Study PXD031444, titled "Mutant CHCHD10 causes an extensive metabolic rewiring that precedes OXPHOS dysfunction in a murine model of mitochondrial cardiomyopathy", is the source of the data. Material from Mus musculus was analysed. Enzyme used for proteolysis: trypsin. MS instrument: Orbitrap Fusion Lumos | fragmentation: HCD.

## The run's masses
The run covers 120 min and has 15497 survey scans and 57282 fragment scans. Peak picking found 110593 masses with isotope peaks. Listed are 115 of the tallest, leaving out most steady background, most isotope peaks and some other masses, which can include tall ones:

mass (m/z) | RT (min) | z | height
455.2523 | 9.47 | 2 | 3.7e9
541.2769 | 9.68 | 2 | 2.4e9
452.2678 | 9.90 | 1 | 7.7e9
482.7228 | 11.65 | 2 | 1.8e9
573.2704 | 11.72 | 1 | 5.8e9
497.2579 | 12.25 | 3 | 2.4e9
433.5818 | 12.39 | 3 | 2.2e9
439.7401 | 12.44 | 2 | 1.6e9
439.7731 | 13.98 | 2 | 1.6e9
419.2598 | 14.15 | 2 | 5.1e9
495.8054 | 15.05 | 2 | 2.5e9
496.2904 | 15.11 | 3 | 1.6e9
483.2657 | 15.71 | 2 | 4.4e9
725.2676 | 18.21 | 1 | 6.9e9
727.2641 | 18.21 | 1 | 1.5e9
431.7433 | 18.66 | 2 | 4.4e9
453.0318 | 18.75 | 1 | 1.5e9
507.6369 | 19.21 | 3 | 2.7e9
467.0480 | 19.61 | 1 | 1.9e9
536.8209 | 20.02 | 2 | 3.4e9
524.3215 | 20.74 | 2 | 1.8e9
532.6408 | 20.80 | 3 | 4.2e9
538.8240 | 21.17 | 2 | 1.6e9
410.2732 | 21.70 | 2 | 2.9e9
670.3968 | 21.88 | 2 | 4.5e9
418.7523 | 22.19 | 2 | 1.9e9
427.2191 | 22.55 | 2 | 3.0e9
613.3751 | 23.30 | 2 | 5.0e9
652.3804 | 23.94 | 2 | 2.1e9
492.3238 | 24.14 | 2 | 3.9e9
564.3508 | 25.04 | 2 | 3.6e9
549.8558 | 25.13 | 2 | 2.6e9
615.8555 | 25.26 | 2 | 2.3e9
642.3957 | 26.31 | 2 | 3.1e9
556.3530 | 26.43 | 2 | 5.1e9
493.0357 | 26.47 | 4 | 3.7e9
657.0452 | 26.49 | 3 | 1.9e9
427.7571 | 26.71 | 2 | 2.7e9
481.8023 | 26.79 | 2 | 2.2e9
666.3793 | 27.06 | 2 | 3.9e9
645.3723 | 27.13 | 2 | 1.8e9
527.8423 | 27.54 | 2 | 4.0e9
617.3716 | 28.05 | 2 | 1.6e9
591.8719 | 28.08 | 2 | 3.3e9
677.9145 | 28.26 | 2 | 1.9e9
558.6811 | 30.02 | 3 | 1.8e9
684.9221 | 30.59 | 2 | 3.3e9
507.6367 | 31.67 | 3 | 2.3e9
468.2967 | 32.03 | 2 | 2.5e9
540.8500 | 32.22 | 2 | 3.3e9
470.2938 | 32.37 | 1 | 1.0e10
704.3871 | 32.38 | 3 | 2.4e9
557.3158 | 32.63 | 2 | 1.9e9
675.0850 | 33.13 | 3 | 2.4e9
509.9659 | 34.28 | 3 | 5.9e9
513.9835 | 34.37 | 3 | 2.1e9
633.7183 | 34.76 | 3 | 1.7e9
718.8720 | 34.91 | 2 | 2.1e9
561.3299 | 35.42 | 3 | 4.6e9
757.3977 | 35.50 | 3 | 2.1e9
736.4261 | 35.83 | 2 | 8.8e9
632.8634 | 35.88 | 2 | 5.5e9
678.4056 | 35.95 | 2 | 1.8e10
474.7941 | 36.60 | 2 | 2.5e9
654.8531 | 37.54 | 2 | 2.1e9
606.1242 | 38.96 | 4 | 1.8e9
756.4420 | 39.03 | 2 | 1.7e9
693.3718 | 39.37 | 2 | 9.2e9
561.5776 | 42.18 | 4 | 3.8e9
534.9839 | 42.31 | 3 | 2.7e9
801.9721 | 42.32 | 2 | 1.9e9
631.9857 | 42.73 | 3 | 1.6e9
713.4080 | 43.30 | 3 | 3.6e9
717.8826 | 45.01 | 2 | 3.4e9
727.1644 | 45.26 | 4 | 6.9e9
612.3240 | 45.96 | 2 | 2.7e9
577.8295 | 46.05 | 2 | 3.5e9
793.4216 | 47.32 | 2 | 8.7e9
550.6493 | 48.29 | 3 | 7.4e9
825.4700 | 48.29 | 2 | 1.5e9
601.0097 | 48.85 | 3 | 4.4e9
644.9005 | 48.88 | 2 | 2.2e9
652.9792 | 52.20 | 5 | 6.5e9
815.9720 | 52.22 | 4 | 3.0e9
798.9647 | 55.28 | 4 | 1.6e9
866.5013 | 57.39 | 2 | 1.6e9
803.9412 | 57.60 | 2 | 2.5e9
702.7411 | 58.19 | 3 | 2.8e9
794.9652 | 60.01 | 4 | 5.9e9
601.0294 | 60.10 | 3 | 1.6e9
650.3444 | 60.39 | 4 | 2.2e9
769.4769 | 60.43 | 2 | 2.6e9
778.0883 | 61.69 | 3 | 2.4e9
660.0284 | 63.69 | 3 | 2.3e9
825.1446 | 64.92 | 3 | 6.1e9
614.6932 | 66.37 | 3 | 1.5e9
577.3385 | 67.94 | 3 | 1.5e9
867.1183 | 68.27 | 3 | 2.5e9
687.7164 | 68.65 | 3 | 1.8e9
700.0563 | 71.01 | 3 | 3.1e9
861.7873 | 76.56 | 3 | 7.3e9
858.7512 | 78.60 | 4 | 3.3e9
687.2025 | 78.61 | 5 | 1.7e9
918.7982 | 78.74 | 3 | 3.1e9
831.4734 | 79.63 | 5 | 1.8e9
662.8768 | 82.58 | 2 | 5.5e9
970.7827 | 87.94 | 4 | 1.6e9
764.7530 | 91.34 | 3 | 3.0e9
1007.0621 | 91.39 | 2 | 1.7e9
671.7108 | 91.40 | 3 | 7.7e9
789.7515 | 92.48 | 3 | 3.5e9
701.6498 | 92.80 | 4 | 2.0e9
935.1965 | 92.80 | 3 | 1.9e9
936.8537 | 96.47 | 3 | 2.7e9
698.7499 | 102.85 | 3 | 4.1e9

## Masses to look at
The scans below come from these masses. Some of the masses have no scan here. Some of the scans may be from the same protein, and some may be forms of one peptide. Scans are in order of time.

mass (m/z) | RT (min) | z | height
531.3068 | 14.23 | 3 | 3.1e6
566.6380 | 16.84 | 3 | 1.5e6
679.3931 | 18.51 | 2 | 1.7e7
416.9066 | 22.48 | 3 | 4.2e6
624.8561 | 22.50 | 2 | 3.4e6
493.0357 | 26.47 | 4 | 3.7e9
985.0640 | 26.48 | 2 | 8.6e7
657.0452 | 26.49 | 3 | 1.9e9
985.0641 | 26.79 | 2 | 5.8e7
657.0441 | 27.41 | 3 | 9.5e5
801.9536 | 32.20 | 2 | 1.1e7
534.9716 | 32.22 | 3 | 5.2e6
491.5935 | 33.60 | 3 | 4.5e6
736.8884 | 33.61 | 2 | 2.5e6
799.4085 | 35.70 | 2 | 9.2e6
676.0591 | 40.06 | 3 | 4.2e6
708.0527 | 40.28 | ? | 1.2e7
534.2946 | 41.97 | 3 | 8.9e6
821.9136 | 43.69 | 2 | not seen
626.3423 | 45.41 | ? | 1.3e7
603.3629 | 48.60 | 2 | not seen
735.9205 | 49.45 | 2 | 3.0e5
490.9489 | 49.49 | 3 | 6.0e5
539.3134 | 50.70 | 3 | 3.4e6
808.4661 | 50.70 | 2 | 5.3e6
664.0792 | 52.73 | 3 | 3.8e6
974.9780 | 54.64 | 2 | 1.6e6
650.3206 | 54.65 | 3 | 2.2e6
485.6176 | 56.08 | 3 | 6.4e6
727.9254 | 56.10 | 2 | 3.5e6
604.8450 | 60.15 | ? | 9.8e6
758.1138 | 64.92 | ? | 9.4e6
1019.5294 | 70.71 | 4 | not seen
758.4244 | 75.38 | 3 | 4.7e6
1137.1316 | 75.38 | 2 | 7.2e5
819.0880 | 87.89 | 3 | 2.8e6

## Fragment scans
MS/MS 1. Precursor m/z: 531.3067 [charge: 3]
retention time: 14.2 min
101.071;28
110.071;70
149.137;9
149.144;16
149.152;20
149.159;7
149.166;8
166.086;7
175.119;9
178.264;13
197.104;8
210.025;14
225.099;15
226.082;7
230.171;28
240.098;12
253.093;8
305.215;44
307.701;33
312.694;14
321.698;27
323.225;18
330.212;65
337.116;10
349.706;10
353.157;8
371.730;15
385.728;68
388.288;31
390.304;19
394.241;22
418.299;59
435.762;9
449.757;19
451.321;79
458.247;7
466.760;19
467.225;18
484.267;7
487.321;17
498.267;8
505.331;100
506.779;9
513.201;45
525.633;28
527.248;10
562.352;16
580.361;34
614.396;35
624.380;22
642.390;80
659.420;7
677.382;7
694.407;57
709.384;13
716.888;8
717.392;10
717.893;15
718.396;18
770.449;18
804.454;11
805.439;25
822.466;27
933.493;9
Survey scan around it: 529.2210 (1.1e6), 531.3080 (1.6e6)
Peak identities: 451.321 [y1], 580.361 [y2], 694.407 [y3], 822.466 [y4], 418.299 [b1], 505.331 [b2], 642.390 [b3], 321.698 [b3++], 770.449 [b4], 385.728 [b4++], 449.757 [b5++], 506.779 [b6++], 562.352 [y2-H2O], 677.382 [y3-NH3], 804.454 [y4-H2O], 805.439 [y4-NH3], 933.493 [y5-NH3], 466.760 [y5-H2O++], 487.321 [b2-H2O], 624.380 [b3-H2O], 312.694 [b3-H2O++], 498.267 [b6-NH3++], 390.304 [a1], 614.396 [a3], 525.633 [precursor-NH3+++], 197.104 [internal SH-CO], 225.099 [internal SH], 353.157 [internal SHQ], 101.071 [Imm-Q], 110.071 [Imm-H], 305.215 [intact tag]
Leading candidate: [TMTpro]-ISHQQNEK[TMTpro], 0.99

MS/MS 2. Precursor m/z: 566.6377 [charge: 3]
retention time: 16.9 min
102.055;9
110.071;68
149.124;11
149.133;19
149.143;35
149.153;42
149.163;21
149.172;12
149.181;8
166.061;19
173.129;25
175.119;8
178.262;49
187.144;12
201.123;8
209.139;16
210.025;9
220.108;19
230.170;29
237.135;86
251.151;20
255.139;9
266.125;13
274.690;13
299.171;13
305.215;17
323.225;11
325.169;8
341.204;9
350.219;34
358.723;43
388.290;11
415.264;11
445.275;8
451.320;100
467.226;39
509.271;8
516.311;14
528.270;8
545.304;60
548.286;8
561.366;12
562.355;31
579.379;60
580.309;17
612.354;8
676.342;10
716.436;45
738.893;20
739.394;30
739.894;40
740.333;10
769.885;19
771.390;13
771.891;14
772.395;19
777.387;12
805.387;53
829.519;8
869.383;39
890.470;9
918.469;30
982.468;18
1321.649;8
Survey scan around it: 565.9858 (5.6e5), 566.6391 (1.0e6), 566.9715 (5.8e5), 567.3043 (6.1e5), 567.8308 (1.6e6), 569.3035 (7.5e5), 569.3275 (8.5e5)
Peak identities: 451.320 [y1], 579.379 [y2], 716.436 [y3], 358.723 [y3++], 829.519 [y4], 415.264 [y4++], 509.271 [b2], 580.309 [b3], 740.333 [b4], 869.383 [b5], 982.468 [b6], 561.366 [y2-H2O], 562.355 [y2-NH3], 445.275 [b2-CH4SO], 516.311 [b3-CH4SO], 676.342 [b4-CH4SO], 805.387 [b5-CH4SO], 918.469 [b6-CH4SO], 545.304 [precursor-CH4SO+++], 102.055 [Imm-E], 110.071 [Imm-H], 305.215 [intact tag]
Leading candidate: [TMTpro]-GM[Oxidation]AC[Carbamidomethyl]EIHQK[TMTpro], 0.99

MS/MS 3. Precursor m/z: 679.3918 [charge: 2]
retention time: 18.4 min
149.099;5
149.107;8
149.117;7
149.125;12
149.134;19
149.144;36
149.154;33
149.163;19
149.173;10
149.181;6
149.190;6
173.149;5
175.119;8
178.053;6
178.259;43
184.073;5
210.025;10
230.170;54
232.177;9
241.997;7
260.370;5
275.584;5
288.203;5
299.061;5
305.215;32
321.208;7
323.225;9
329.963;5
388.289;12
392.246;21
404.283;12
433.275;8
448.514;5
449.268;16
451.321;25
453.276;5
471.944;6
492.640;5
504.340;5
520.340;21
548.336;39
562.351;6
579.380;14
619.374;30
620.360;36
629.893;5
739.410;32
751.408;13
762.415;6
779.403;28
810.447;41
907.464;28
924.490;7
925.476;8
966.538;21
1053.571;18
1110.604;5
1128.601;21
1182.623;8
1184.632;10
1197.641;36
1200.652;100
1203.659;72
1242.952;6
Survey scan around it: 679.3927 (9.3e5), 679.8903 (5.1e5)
Peak identities: 451.321 [y1], 579.380 [y2], 739.410 [y3], 810.447 [y4], 966.538 [y6], 392.246 [b1], 449.268 [b2], 548.336 [b3], 619.374 [b4], 779.403 [b5], 907.464 [b6], 562.351 [y2-NH3], 520.340 [a3], 751.408 [a5], 305.215 [intact tag]
Leading candidate: [TMTpro]-SGVAC[Carbamidomethyl]QK[TMTpro], 0.99

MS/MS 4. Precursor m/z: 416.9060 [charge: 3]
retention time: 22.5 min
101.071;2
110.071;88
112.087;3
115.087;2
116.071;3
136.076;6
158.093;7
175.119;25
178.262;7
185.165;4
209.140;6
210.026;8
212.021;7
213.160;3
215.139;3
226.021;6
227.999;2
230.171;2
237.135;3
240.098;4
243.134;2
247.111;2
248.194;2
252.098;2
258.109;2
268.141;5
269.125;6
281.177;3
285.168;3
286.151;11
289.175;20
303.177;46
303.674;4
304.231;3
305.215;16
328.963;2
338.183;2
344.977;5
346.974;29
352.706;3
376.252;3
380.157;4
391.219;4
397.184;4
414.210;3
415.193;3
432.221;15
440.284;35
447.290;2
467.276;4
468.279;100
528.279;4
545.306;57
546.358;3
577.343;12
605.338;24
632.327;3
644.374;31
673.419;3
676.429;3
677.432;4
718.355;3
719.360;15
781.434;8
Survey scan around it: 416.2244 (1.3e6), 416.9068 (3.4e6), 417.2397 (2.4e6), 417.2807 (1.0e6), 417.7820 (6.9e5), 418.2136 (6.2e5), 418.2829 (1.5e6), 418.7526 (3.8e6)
Peak identities: 175.119 [y1], 303.177 [y2], 432.221 [y3], 545.306 [y4], 644.374 [y5], 781.434 [y6], 391.219 [y6++], 468.279 [b1], 605.338 [b2], 352.706 [b3++], 158.093 [y1-NH3], 285.168 [y2-H2O], 286.151 [y2-NH3], 414.210 [y3-H2O], 415.193 [y3-NH3], 528.279 [y4-NH3], 440.284 [a1], 577.343 [a2], 185.165 [internal VL-CO], 209.140 [internal HV-CO], 213.160 [internal VL], 215.139 [internal LE-CO], 237.135 [internal HV], 240.098 [internal EQ-H2O], 243.134 [internal LE], 258.109 [internal EQ], 101.071 [Imm-Q], 110.071 [Imm-H], 112.087 [Imm-R-NH3], 136.076 [Imm-Y], 305.215 [intact tag]
Leading candidate: [TMTpro]-YHVLEQR, 0.99

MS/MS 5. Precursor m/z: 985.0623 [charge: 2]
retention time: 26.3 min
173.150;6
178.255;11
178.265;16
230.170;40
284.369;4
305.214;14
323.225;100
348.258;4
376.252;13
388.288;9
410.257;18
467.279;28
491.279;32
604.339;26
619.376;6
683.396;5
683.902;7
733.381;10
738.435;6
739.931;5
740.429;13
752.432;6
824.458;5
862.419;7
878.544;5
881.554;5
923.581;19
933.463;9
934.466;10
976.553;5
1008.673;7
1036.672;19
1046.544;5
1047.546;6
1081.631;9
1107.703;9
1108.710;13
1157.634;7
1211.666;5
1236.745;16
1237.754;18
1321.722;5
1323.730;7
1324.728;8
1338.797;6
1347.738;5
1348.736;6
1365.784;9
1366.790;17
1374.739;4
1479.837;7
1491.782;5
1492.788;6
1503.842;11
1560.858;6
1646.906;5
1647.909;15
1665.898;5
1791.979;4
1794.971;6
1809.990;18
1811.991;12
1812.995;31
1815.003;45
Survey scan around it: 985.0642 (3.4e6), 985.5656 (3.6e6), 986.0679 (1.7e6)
Peak identities: 604.339 [y4], 733.381 [y5], 862.419 [y6], 1107.703 [b4], 1236.745 [b5], 1365.784 [b6], 683.396 [b6++], 976.553 [precursor-NH3++], 305.214 [intact tag], 683.902 [b6++ 13C], 1237.754 [b5 13C]
Leading candidate: [TMTpro]-LQEK[TMTpro]EEC[Carbamidomethyl]LRR, 0.90

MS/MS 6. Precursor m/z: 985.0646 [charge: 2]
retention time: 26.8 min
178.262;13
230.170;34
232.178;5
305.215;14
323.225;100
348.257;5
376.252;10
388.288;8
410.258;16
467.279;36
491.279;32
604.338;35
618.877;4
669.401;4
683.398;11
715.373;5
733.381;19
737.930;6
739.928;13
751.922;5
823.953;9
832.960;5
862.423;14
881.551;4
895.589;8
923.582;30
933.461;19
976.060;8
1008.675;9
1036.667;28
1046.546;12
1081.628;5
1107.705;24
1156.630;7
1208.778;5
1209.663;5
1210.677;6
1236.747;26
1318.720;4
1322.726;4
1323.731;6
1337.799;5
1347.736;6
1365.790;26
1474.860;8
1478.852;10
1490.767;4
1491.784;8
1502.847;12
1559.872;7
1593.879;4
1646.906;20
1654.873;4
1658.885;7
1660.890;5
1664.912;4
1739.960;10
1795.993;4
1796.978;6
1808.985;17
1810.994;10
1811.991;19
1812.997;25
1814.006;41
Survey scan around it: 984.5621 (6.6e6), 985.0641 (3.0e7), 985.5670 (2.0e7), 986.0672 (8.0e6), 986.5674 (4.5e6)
Same precursor as scan 5. Shared peaks include scan 5's b4, b5, b6, b6++, y4, y5 and y6.
Peak identities: 604.338 [y4], 733.381 [y5], 862.423 [y6], 1107.705 [b4], 1236.747 [b5], 618.877 [b5++], 1365.790 [b6], 683.398 [b6++], 715.373 [y5-H2O], 1337.799 [a6], 976.060 [precursor-H2O++], 305.215 [intact tag]
Leading candidate: [TMTpro]-LQEK[TMTpro]EEC[Carbamidomethyl]LRR, 0.85

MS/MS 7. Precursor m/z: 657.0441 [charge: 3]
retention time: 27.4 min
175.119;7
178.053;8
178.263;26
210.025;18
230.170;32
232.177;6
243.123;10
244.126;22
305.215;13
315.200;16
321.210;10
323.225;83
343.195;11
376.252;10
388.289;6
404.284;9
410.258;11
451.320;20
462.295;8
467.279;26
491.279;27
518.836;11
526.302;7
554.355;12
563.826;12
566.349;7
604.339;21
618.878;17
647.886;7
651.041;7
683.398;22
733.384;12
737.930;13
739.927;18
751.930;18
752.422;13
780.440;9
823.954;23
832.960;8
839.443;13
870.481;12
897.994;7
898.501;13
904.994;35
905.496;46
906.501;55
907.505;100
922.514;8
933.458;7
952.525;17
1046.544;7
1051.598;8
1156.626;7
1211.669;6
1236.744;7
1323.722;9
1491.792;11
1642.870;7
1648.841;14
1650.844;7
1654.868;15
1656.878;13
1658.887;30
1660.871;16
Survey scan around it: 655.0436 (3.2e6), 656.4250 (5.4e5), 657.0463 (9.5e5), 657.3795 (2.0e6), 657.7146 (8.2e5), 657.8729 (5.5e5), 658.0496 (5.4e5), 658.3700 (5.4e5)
The same neutral mass as scan 5, at another charge. Recurring here: that scan's b5, b6++, y4 and y5.
Peak identities: 175.119 [y1], 604.339 [y4], 733.384 [y5], 554.355 [b4++], 1236.744 [b5], 618.878 [b5++], 683.398 [b6++], 651.041 [precursor-H2O+++], 305.215 [intact tag]
Leading candidate: [TMTpro]-LQEK[TMTpro]EEC[Carbamidomethyl]LRR, 0.90

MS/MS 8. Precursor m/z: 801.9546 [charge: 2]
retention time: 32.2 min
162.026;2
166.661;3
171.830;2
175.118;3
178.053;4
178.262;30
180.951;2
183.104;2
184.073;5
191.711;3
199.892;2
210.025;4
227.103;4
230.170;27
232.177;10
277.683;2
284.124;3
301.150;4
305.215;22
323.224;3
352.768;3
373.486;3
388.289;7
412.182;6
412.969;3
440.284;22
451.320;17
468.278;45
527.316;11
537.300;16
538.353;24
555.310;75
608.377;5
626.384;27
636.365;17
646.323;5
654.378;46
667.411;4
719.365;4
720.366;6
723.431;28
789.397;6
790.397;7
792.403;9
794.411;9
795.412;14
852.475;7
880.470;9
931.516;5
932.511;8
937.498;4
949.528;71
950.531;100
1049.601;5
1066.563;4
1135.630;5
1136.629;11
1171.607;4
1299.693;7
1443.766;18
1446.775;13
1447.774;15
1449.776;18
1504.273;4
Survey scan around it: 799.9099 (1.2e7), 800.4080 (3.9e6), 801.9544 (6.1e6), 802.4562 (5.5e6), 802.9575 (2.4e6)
Peak identities: 451.320 [y1], 538.353 [y2], 723.431 [y4], 852.475 [y5], 949.528 [y6], 1135.630 [y8], 468.278 [b1], 555.310 [b2], 654.378 [b3], 880.470 [b5], 937.498 [b6], 931.516 [y6-H2O], 537.300 [b2-H2O], 636.365 [b3-H2O], 440.284 [a1], 527.316 [a2], 626.384 [a3], 227.103 [internal PE], 284.124 [internal PEG], 412.182 [internal PEGQ], 305.215 [intact tag]
Leading candidate: [TMTpro]-YSVPEGQSK[TMTpro], 0.99

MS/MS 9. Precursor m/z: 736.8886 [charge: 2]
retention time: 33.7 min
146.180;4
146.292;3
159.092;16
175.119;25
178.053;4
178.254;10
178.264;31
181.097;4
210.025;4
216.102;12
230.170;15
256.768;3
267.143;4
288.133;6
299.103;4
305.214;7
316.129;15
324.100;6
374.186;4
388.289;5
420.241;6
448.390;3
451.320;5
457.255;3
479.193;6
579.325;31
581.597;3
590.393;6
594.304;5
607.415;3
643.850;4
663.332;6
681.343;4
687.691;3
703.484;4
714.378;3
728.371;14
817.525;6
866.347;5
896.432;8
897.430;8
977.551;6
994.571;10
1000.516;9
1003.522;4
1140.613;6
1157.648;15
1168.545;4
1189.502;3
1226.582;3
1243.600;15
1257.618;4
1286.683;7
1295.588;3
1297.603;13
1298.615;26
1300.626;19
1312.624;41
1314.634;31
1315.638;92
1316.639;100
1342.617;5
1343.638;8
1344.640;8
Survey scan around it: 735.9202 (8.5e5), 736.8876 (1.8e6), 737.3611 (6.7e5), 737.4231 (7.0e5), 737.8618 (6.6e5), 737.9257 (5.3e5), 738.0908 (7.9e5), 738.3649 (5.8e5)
Peak identities: 175.119 [y1], 607.415 [y2], 994.571 [y5], 1157.648 [y6], 579.325 [y6++], 1286.683 [y7], 643.850 [y7++], 316.129 [b2], 479.193 [b3], 866.347 [b6], 590.393 [y2-NH3], 703.484 [y3-NH3], 817.525 [y4-NH3], 977.551 [y5-NH3], 1140.613 [y6-NH3], 288.133 [a2], 728.371 [precursor-NH3++], 159.092 [Imm-W], 305.214 [intact tag]
Leading candidate: WEYC[Carbamidomethyl]NLK[TMTpro]R, 0.98

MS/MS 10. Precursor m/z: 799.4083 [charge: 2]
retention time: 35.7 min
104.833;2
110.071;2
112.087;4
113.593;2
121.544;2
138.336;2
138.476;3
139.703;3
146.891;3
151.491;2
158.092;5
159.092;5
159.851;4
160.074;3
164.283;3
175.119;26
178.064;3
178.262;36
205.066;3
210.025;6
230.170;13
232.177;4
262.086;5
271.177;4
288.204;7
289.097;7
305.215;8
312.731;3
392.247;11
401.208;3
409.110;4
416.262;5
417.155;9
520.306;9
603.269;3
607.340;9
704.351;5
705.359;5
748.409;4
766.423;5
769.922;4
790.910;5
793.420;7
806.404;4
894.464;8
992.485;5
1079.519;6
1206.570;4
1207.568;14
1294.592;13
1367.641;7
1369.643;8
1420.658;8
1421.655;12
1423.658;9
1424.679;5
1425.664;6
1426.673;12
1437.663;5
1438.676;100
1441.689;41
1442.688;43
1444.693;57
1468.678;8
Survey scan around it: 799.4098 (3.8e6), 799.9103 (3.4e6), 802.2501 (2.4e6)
Peak identities: 175.119 [y1], 288.204 [y2], 416.262 [y3], 704.351 [y5], 1206.570 [y10], 392.247 [b1], 520.306 [b3], 607.340 [b4], 793.420 [b5], 894.464 [b6], 158.092 [y1-NH3], 271.177 [y2-NH3], 112.087 [Imm-R-NH3], 159.092 [Imm-W], 305.215 [intact tag]
Leading candidate: [TMTpro]-SGASWTC[Carbamidomethyl]QQLR, 0.99

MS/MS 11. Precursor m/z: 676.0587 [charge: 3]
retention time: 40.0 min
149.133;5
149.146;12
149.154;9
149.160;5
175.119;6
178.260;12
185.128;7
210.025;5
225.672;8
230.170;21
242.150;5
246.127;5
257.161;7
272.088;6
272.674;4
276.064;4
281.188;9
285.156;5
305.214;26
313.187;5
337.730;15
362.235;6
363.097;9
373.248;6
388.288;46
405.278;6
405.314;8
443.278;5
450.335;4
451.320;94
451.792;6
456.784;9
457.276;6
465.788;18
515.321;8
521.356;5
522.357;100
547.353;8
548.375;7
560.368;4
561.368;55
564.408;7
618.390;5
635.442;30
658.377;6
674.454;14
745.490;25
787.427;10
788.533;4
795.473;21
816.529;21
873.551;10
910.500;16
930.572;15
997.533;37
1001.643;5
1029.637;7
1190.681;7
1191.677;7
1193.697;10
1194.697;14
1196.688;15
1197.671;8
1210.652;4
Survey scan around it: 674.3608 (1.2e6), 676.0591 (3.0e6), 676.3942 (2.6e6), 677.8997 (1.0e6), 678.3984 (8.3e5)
Peak identities: 451.320 [y1], 522.357 [y2], 635.442 [y3], 795.473 [y4], 910.500 [y5], 997.533 [y6], 1210.652 [y9], 561.368 [b2], 281.188 [b2++], 674.454 [b3], 337.730 [b3++], 745.490 [b4], 373.248 [b4++], 816.529 [b5], 873.551 [b6], 930.572 [b7], 465.788 [b7++], 1029.637 [b8], 515.321 [b8++], 272.674 [b2-NH3++], 456.784 [b7-H2O++], 457.276 [b7-NH3++], 405.314 [a1], 788.533 [a5], 1001.643 [a8], 185.128 [internal LA], 242.150 [internal QL], 276.064 [internal DC[Carbamidomethyl]], 285.156 [internal AGGV], 313.187 [internal QLA], 363.097 [internal SDC[Carbamidomethyl]], 305.214 [intact tag]
Leading candidate: K[TMTpro]QLAAGGVSDC[Carbamidomethyl]LAK[TMTpro], 0.99

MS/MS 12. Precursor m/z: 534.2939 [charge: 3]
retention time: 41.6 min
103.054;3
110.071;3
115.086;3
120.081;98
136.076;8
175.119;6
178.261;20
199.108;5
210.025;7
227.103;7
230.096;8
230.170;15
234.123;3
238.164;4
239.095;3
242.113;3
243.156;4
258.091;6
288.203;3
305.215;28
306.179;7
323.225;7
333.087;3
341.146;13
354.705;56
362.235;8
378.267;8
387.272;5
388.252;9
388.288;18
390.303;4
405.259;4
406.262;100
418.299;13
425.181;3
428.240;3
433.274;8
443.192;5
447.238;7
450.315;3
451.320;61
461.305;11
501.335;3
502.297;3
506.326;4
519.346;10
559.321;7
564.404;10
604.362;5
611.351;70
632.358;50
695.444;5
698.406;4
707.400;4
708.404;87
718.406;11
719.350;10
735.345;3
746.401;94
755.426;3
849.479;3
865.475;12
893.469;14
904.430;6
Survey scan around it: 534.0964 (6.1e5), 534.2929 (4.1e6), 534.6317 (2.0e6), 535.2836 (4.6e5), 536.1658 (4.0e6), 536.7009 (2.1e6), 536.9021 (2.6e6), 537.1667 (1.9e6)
Peak identities: 451.320 [y1], 611.351 [y2], 306.179 [y2++], 708.404 [y3], 354.705 [y3++], 428.240 [y4++], 406.262 [b1], 632.358 [b3], 746.401 [b4], 893.469 [b5], 378.267 [a1], 604.362 [a3], 718.406 [a4], 865.475 [a5], 199.108 [internal PE-CO], 227.103 [internal PE], 230.096 [internal PC[Carbamidomethyl]-CO], 258.091 [internal PC[Carbamidomethyl]], 341.146 [internal PEN], 120.081 [Imm-F], 305.215 [intact tag]
Leading candidate: [TMTpro]-TPENFPC[Carbamidomethyl]K[TMTpro], 0.99

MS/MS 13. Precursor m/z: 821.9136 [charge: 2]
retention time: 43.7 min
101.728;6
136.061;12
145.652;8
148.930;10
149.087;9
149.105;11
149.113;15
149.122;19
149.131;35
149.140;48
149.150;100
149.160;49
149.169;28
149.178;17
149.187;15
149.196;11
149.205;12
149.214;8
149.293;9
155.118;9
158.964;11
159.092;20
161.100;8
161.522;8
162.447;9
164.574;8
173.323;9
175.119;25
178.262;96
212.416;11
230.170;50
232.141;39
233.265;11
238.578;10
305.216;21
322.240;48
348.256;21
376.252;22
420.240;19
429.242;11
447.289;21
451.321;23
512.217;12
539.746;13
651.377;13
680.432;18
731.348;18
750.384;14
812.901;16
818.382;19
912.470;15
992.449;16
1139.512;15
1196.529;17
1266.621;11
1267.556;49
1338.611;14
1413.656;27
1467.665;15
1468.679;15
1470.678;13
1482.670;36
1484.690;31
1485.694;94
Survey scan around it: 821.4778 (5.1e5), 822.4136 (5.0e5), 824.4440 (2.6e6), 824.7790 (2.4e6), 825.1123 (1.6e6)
Peak identities: 175.119 [y1], 232.141 [y2], 731.348 [y6], 818.382 [y7], 992.449 [y9], 1139.512 [y10], 1196.529 [y11], 1267.556 [y12], 376.252 [b1], 447.289 [b2], 651.377 [b4], 912.470 [b7], 348.256 [a1], 812.901 [precursor-H2O++], 159.092 [Imm-W], 305.216 [intact tag]
Leading candidate: [TMTpro]-AAGFSSSPSWEGR, 0.99

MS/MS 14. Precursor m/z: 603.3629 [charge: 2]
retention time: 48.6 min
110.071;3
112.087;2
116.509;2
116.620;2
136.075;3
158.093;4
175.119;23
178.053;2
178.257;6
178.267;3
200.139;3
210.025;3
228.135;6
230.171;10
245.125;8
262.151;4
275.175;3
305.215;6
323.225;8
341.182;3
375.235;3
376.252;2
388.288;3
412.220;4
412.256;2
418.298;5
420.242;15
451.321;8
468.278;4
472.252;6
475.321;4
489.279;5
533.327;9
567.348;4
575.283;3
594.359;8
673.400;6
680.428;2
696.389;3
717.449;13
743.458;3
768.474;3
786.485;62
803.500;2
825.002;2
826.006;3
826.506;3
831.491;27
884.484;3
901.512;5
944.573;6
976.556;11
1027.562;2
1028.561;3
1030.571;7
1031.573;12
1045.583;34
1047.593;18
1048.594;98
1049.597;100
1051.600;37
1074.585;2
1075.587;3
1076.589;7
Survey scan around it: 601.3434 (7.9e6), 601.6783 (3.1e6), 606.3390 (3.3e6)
Peak identities: 175.119 [y1], 262.151 [y2], 375.235 [y3], 489.279 [y4], 673.400 [y6], 786.485 [y7], 420.242 [b1], 533.327 [b2], 717.449 [b4], 831.491 [b5], 944.573 [b6], 158.093 [y1-NH3], 245.125 [y2-NH3], 472.252 [y4-NH3], 768.474 [y7-H2O], 803.500 [a5], 594.359 [precursor-H2O++], 412.256 [internal IAIN], 112.087 [Imm-R-NH3], 305.215 [intact tag]
Leading candidate: [TMTpro]-DIAINISR, 0.99

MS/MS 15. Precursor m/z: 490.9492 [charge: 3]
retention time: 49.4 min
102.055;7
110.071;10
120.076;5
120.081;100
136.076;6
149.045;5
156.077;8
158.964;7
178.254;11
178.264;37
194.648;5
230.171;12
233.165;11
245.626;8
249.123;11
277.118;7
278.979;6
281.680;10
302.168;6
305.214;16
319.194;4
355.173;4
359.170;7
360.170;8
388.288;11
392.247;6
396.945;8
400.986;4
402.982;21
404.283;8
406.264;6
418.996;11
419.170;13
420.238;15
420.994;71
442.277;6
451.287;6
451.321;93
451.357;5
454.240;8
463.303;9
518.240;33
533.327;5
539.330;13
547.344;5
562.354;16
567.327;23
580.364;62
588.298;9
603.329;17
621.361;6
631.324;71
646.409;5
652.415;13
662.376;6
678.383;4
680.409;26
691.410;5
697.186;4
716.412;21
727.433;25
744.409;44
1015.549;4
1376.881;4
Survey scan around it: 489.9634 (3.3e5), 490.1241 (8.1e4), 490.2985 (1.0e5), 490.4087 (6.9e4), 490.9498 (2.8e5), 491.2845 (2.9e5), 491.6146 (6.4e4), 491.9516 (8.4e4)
Peak identities: 451.321 [y1], 580.364 [y2], 727.433 [y3], 419.170 [b3], 518.240 [b4], 631.324 [b5], 744.409 [b6], 562.354 [y2-H2O], 281.680 [y2-H2O++], 355.173 [b3-CH4SO], 454.240 [b4-CH4SO], 567.327 [b5-CH4SO], 680.409 [b6-CH4SO], 603.329 [a5], 716.412 [a6], 249.123 [internal FE-CO], 277.118 [internal FE], 102.055 [Imm-E], 120.081 [Imm-F], 305.214 [intact tag]
Leading candidate: M[Oxidation]RDVILFEK[TMTpro], 0.99

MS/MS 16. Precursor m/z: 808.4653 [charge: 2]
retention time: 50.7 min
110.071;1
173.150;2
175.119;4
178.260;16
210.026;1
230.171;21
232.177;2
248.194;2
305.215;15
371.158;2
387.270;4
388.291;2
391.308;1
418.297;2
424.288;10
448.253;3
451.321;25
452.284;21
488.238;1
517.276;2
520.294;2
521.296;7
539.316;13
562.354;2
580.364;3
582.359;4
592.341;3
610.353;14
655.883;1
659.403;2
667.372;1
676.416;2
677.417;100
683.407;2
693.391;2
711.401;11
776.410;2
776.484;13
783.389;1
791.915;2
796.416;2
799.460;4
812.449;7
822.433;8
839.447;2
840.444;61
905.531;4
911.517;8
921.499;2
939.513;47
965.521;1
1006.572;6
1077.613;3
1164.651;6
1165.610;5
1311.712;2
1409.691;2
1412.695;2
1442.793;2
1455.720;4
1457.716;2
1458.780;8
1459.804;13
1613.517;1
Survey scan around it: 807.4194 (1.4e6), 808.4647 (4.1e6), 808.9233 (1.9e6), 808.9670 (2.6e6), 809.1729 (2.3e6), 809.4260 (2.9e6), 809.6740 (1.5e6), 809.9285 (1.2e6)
Peak identities: 451.321 [y1], 580.364 [y2], 677.417 [y3], 776.484 [y4], 905.531 [y5], 1006.572 [y6], 1077.613 [y7], 1164.651 [y8], 452.284 [b1], 539.316 [b2], 610.353 [b3], 711.401 [b4], 840.444 [b5], 939.513 [b6], 1165.610 [b8], 562.354 [y2-H2O], 659.403 [y3-H2O], 592.341 [b3-H2O], 693.391 [b4-H2O], 822.433 [b5-H2O], 921.499 [b6-H2O], 424.288 [a1], 582.359 [a3], 683.407 [a4], 812.449 [a5], 911.517 [a6], 799.460 [precursor-H2O++], 305.215 [intact tag]
Leading candidate: [TMTpro]-FSATEVPEK[TMTpro], 0.99

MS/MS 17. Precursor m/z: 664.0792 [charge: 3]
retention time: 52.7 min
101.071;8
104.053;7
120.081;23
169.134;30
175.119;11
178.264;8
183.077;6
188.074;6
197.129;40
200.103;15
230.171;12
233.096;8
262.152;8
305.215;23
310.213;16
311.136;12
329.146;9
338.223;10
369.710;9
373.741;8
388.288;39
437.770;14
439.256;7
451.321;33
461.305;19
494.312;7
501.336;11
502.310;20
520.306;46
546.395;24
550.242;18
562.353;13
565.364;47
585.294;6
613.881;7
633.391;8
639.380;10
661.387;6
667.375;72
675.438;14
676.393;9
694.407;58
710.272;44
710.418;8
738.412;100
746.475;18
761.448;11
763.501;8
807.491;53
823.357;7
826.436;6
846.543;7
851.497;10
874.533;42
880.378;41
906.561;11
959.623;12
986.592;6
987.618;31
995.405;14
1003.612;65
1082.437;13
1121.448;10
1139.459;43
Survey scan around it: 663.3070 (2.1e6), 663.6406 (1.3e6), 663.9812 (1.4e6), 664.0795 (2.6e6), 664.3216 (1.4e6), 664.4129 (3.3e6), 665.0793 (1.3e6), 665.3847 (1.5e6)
Peak identities: 451.321 [y1], 565.364 [y2], 694.407 [y3], 807.491 [y4], 906.561 [y5], 1003.612 [y6], 502.310 [y6++], 546.395 [b2], 675.438 [b3], 338.223 [b3++], 746.475 [b4], 373.741 [b4++], 874.533 [b5], 437.770 [b5++], 987.618 [b6], 494.312 [b6++], 676.393 [y3-H2O], 986.592 [y6-NH3], 613.881 [y8-H2O++], 761.448 [b11-H2O++], 846.543 [a5], 959.623 [a6], 310.213 [internal LPV], 311.136 [internal EAQ-H2O], 329.146 [internal EAQ], 439.256 [internal PVIE], 633.391 [internal K[TMTpro]EA], 101.071 [Imm-Q], 305.215 [intact tag]
Leading candidate: LK[TMTpro]EAQLPVIENK[TMTpro], 0.99

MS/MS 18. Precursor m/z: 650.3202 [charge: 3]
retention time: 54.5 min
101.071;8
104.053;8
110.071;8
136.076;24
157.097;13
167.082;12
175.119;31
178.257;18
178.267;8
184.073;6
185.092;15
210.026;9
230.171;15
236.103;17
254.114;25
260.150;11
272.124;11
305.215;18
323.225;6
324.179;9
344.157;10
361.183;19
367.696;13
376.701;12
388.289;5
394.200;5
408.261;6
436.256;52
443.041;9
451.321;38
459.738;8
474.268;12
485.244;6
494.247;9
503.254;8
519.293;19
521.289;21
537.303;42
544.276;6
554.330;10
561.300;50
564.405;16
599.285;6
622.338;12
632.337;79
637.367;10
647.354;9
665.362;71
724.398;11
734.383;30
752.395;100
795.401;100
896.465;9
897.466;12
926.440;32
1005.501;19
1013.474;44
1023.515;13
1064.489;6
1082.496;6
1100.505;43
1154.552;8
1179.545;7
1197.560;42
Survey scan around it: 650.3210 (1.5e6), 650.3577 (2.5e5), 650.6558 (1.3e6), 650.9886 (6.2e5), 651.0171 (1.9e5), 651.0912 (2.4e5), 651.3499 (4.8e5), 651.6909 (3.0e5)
Peak identities: 175.119 [y1], 361.183 [y3], 474.268 [y4], 561.300 [y5], 632.337 [y6], 795.401 [y7], 926.440 [y8], 1013.474 [y9], 1100.505 [y10], 1197.560 [y11], 599.285 [y11++], 436.256 [b1], 537.303 [b2], 665.362 [b3], 752.395 [b4], 1023.515 [b7], 1154.552 [b8], 344.157 [y3-NH3], 544.276 [y5-NH3], 1082.496 [y10-H2O], 1179.545 [y11-H2O], 519.293 [b2-H2O], 647.354 [b3-H2O], 734.383 [b4-H2O], 1005.501 [b7-H2O], 408.261 [a1], 637.367 [a3], 724.398 [a4], 157.097 [internal SP-CO], 167.082 [internal SP-H2O], 185.092 [internal SP], 254.114 [internal SPS-H2O], 272.124 [internal SPS], 101.071 [Imm-Q], 104.053 [Imm-M], 136.076 [Imm-Y], 305.215 [intact tag]
Leading candidate: [TMTpro]-MTQSPSSMYASLGER, 0.99

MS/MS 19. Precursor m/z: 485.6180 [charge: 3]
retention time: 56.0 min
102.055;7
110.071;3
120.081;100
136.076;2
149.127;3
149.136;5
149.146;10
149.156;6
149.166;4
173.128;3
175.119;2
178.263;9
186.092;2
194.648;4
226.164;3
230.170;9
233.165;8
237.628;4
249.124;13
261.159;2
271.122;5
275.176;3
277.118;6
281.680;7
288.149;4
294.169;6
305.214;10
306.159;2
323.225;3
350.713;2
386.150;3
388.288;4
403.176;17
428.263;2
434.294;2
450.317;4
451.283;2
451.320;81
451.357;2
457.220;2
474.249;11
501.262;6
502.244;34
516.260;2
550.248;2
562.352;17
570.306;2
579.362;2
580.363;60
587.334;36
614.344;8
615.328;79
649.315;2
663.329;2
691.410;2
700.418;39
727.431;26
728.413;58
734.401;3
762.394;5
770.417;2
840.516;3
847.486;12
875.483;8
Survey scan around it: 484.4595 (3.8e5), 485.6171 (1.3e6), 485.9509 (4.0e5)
Relative to scan 15, this peptide measures about 15.99 Da lighter. Shared peaks include that scan's y1, y2 and y3. Moved by the same mass: that scan's b3 to 403.176, b4 to 502.244, b5 to 615.328, b6 to 728.413.
Peak identities: 451.320 [y1], 226.164 [y1++], 580.363 [y2], 727.431 [y3], 840.516 [y4], 288.149 [b2], 403.176 [b3], 502.244 [b4], 615.328 [b5], 728.413 [b6], 875.483 [b7], 434.294 [y1-NH3], 562.352 [y2-H2O], 281.680 [y2-H2O++], 271.122 [b2-NH3], 386.150 [b3-NH3], 474.249 [a4], 587.334 [a5], 700.418 [a6], 847.486 [a7], 233.165 [internal LF-CO], 249.124 [internal FE-CO], 261.159 [internal LF], 277.118 [internal FE], 102.055 [Imm-E], 120.081 [Imm-F], 305.214 [intact tag]
Leading candidate: MRDVILFEK[TMTpro], 0.99

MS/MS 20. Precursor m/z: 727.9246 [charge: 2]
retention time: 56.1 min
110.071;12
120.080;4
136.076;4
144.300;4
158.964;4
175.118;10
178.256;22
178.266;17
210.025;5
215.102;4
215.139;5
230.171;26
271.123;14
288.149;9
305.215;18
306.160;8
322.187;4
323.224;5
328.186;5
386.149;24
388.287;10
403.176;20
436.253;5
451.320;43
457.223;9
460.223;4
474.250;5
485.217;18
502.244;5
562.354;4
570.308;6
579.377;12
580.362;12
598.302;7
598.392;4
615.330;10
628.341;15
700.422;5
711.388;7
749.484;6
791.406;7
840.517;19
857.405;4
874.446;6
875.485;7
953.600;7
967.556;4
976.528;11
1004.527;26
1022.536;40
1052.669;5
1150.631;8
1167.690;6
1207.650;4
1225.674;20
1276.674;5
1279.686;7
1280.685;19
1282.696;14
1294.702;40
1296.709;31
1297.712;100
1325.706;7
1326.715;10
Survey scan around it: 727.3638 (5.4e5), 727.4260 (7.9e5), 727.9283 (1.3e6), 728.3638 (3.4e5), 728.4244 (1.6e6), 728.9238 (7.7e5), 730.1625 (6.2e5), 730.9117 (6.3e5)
The same neutral mass as scan 19, at another charge and at about the same time. Shared peaks include scan 19's b2, b3, b4, b5, b7, y1, y2 and y4.
Peak identities: 451.320 [y1], 580.362 [y2], 840.517 [y4], 953.600 [y5], 1052.669 [y6], 1167.690 [y7], 288.149 [b2], 403.176 [b3], 502.244 [b4], 615.330 [b5], 875.485 [b7], 1004.527 [b8], 562.354 [y2-H2O], 271.123 [b2-NH3], 386.149 [b3-NH3], 485.217 [b4-NH3], 598.302 [b5-NH3], 711.388 [b6-NH3], 474.250 [a4], 976.528 [a8], 328.186 [internal DVI], 120.080 [Imm-F], 305.215 [intact tag]
Leading candidate: MRDVILFEK[TMTpro], 0.99

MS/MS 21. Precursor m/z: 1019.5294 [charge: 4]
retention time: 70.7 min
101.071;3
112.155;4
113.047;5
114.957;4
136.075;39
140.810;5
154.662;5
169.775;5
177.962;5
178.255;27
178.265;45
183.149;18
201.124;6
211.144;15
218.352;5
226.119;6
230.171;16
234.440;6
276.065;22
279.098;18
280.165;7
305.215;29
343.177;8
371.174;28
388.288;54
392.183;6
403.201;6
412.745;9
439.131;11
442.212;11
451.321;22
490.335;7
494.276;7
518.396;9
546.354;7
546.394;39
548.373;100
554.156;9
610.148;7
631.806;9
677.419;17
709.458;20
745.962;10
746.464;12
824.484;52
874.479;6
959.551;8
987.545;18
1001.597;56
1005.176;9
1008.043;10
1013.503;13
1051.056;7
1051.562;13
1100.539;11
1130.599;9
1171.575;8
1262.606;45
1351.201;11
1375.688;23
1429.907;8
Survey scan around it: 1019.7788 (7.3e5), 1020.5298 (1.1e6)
Peak identities: 451.321 [y1], 548.373 [y2], 677.419 [y3], 1001.597 [y6], 745.962 [y8++], 546.394 [b2], 709.458 [b3], 824.484 [b4], 412.745 [b4++], 987.545 [b5], 494.276 [b5++], 1262.606 [b7], 631.806 [b7++], 1375.688 [b8], 1100.539 [b23+++], 518.396 [a2], 959.551 [a5], 183.149 [internal IP-CO], 211.144 [internal IP], 226.119 [internal PQ], 276.065 [internal C[Carbamidomethyl]D], 279.098 [internal YD], 371.174 [internal PLC[Carbamidomethyl]], 392.183 [internal LYD], 439.131 [internal DYC[Carbamidomethyl]], 442.212 [internal PLC[Carbamidomethyl]A], 490.335 [internal GK[TMTpro]], 554.156 [internal DYC[Carbamidomethyl]D], 101.071 [Imm-Q], 136.075 [Imm-Y], 305.215 [intact tag], 746.464 [y8++ 13C]
Leading candidate: K[TMTpro]LYDYC[Carbamidomethyl]DIPLC[Carbamidomethyl]ASASSFEC[Carbamidomethyl]GK[TMTpro]PQVEPK[TMTpro], 0.98

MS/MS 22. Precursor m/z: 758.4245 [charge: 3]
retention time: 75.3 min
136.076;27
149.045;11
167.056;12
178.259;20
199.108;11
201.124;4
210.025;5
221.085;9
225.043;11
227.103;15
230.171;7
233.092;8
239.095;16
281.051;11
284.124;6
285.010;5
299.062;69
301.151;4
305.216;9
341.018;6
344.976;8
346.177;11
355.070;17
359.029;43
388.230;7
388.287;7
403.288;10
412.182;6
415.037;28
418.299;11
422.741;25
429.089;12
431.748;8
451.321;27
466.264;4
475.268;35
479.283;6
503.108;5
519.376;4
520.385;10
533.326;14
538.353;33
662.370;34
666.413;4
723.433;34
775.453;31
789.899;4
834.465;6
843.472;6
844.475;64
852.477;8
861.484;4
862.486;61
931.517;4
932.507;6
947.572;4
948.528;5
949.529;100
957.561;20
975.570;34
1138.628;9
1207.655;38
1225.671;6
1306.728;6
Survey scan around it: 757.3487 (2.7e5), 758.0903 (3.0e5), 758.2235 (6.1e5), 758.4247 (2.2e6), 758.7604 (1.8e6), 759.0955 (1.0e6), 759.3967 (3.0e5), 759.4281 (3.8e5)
Against scan 8, this peptide measures about 670.36 Da heavier. Recurring here: that scan's y1, y2, y4, y5 and y6. Shifted by that mass: that scan's b1 to 1138.628 (b7 here), b2 to 1225.671 (b8 here).
Peak identities: 451.321 [y1], 538.353 [y2], 666.413 [y3], 723.433 [y4], 852.477 [y5], 949.529 [y6], 475.268 [y6++], 418.299 [b1], 533.326 [b2], 662.370 [b3], 775.453 [b4], 862.486 [b5], 975.570 [b6], 1138.628 [b7], 1225.671 [b8], 834.465 [y5-H2O], 931.517 [y6-H2O], 932.507 [y6-NH3], 466.264 [y6-H2O++], 844.475 [b5-H2O], 957.561 [b6-H2O], 1207.655 [b8-H2O], 1306.728 [b9-H2O], 947.572 [a6], 199.108 [internal PE-CO], 201.124 [internal LS], 227.103 [internal PE], 284.124 [internal PEG], 412.182 [internal PEGQ], 136.076 [Imm-Y], 305.216 [intact tag]
Leading candidate: [TMTpro]-IDELSLYSVPEGQSK[TMTpro], 0.99

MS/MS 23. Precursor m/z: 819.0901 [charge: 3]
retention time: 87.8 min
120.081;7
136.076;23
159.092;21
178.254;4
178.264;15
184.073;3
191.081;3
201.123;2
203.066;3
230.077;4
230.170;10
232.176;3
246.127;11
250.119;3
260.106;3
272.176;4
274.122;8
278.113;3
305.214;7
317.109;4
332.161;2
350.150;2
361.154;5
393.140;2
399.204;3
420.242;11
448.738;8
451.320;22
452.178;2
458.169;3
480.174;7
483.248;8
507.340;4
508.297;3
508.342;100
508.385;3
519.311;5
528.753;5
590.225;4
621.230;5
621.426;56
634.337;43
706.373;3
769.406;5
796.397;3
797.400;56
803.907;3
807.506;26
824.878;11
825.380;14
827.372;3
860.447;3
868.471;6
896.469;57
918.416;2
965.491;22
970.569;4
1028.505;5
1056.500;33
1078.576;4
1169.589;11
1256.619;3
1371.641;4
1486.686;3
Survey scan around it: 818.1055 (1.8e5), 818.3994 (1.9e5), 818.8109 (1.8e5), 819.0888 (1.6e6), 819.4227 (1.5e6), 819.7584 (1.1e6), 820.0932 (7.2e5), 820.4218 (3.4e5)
Peak identities: 451.320 [y1], 508.342 [y2], 621.426 [y3], 807.506 [y4], 970.569 [y5], 420.242 [b1], 519.311 [b2], 634.337 [b3], 797.400 [b4], 896.469 [b5], 1056.500 [b6], 1169.589 [b7], 1256.619 [b8], 1371.641 [b9], 769.406 [a4], 868.471 [a5], 1028.505 [a6], 201.123 [internal IS], 203.066 [internal SD], 230.077 [internal DN], 246.127 [internal C[Carbamidomethyl]I-CO], 250.119 [internal NY-CO], 260.106 [internal VC[Carbamidomethyl]], 274.122 [internal C[Carbamidomethyl]I], 278.113 [internal NY], 317.109 [internal SDN], 350.150 [internal YW], 361.154 [internal C[Carbamidomethyl]IS], 393.140 [internal DNY], 480.174 [internal SDNY], 136.076 [Imm-Y], 159.092 [Imm-W], 305.214 [intact tag]
Leading candidate: [TMTpro]-DVDYVC[Carbamidomethyl]ISDNYWLGK[TMTpro], 0.99

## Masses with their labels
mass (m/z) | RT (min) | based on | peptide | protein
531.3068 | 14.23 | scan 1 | [TMTpro]-ISHQQNEK[TMTpro] | Dhx29
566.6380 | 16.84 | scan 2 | [TMTpro]-GM[Oxidation]AC[Carbamidomethyl]EIHQK[TMTpro] | C9
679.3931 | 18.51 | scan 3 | [TMTpro]-SGVAC[Carbamidomethyl]QK[TMTpro] | Plg
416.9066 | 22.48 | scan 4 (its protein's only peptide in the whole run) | [TMTpro]-YHVLEQR | Nars2 (rests on one peptide)
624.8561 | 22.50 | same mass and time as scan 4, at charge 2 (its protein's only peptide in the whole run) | [TMTpro]-YHVLEQR | Nars2 (rests on one peptide)
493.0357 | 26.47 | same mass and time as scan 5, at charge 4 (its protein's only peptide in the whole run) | [TMTpro]-LQEK[TMTpro]EEC[Carbamidomethyl]LRR | Mprip (rests on one peptide)
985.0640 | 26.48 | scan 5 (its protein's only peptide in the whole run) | [TMTpro]-LQEK[TMTpro]EEC[Carbamidomethyl]LRR | Mprip (rests on one peptide)
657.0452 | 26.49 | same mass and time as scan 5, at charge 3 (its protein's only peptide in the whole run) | [TMTpro]-LQEK[TMTpro]EEC[Carbamidomethyl]LRR | Mprip (rests on one peptide)
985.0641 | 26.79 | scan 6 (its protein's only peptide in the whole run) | [TMTpro]-LQEK[TMTpro]EEC[Carbamidomethyl]LRR | Mprip (rests on one peptide)
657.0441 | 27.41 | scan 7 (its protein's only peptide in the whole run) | [TMTpro]-LQEK[TMTpro]EEC[Carbamidomethyl]LRR | Mprip (rests on one peptide)
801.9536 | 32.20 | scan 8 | [TMTpro]-YSVPEGQSK[TMTpro] | Apoo
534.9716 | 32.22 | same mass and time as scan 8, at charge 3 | [TMTpro]-YSVPEGQSK[TMTpro] | Apoo
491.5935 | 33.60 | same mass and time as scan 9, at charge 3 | WEYC[Carbamidomethyl]NLK[TMTpro]R | Plg
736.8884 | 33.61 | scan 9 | WEYC[Carbamidomethyl]NLK[TMTpro]R | Plg
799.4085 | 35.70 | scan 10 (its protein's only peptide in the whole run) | [TMTpro]-SGASWTC[Carbamidomethyl]QQLR | Mrpl47 (rests on one peptide)
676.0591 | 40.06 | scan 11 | K[TMTpro]QLAAGGVSDC[Carbamidomethyl]LAK[TMTpro] | Plg
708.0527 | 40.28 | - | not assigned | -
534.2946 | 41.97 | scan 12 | [TMTpro]-TPENFPC[Carbamidomethyl]K[TMTpro] | Plg
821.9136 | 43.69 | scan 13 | [TMTpro]-AAGFSSSPSWEGR | Dhx29
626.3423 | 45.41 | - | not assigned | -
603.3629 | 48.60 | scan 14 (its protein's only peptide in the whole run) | [TMTpro]-DIAINISR | Bloc1s2 (rests on one peptide)
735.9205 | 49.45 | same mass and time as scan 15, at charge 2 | M[Oxidation]RDVILFEK[TMTpro] | Plg
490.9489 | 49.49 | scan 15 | M[Oxidation]RDVILFEK[TMTpro] | Plg
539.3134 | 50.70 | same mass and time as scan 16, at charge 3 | [TMTpro]-FSATEVPEK[TMTpro] | C9
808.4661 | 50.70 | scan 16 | [TMTpro]-FSATEVPEK[TMTpro] | C9
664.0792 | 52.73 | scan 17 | LK[TMTpro]EAQLPVIENK[TMTpro] | Plg
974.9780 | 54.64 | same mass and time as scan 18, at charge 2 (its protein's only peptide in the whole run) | [TMTpro]-MTQSPSSMYASLGER | Anti-colorectal carcinoma light chain (Q7TS98) (rests on one peptide)
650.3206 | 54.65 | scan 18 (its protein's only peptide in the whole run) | [TMTpro]-MTQSPSSMYASLGER | Anti-colorectal carcinoma light chain (Q7TS98) (rests on one peptide)
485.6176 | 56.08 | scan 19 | MRDVILFEK[TMTpro] | Plg
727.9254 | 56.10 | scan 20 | MRDVILFEK[TMTpro] | Plg
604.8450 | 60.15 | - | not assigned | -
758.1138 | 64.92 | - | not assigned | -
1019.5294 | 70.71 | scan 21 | K[TMTpro]LYDYC[Carbamidomethyl]DIPLC[Carbamidomethyl]ASASSFEC[Carbamidomethyl]GK[TMTpro]PQVEPK[TMTpro] | Plg
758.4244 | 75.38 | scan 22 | [TMTpro]-IDELSLYSVPEGQSK[TMTpro] | Apoo
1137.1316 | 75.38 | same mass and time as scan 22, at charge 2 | [TMTpro]-IDELSLYSVPEGQSK[TMTpro] | Apoo
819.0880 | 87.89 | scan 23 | [TMTpro]-DVDYVC[Carbamidomethyl]ISDNYWLGK[TMTpro] | Cndp2

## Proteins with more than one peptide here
- Scans 1 and 13: 2 peptides of ATP-dependent RNA helicase DHX29 (Dhx29, Q6PGC1). These scans cover residues 317-324 and 1186-1198 of its 1365 residues.
- Scans 2 and 16: 2 peptides of Complement component C9 (C9, P06683). These scans cover residues 239-247 and 539-547 of its 548 residues.
- Scans 3, 9, 11, 12, 15, 17, 19, 20 and 21: 7 peptides of Plasminogen (Plg, P20918). These scans cover residues 39-52, 88-96, 120-126, 310-317, 446-453, 550-576 and 718-729 of its 812 residues.
- Scans 8 and 22: 2 peptides of MICOS complex subunit Mic26 (Apoo, Q9DCZ4). These scans cover residues 37-51 of its 198 residues.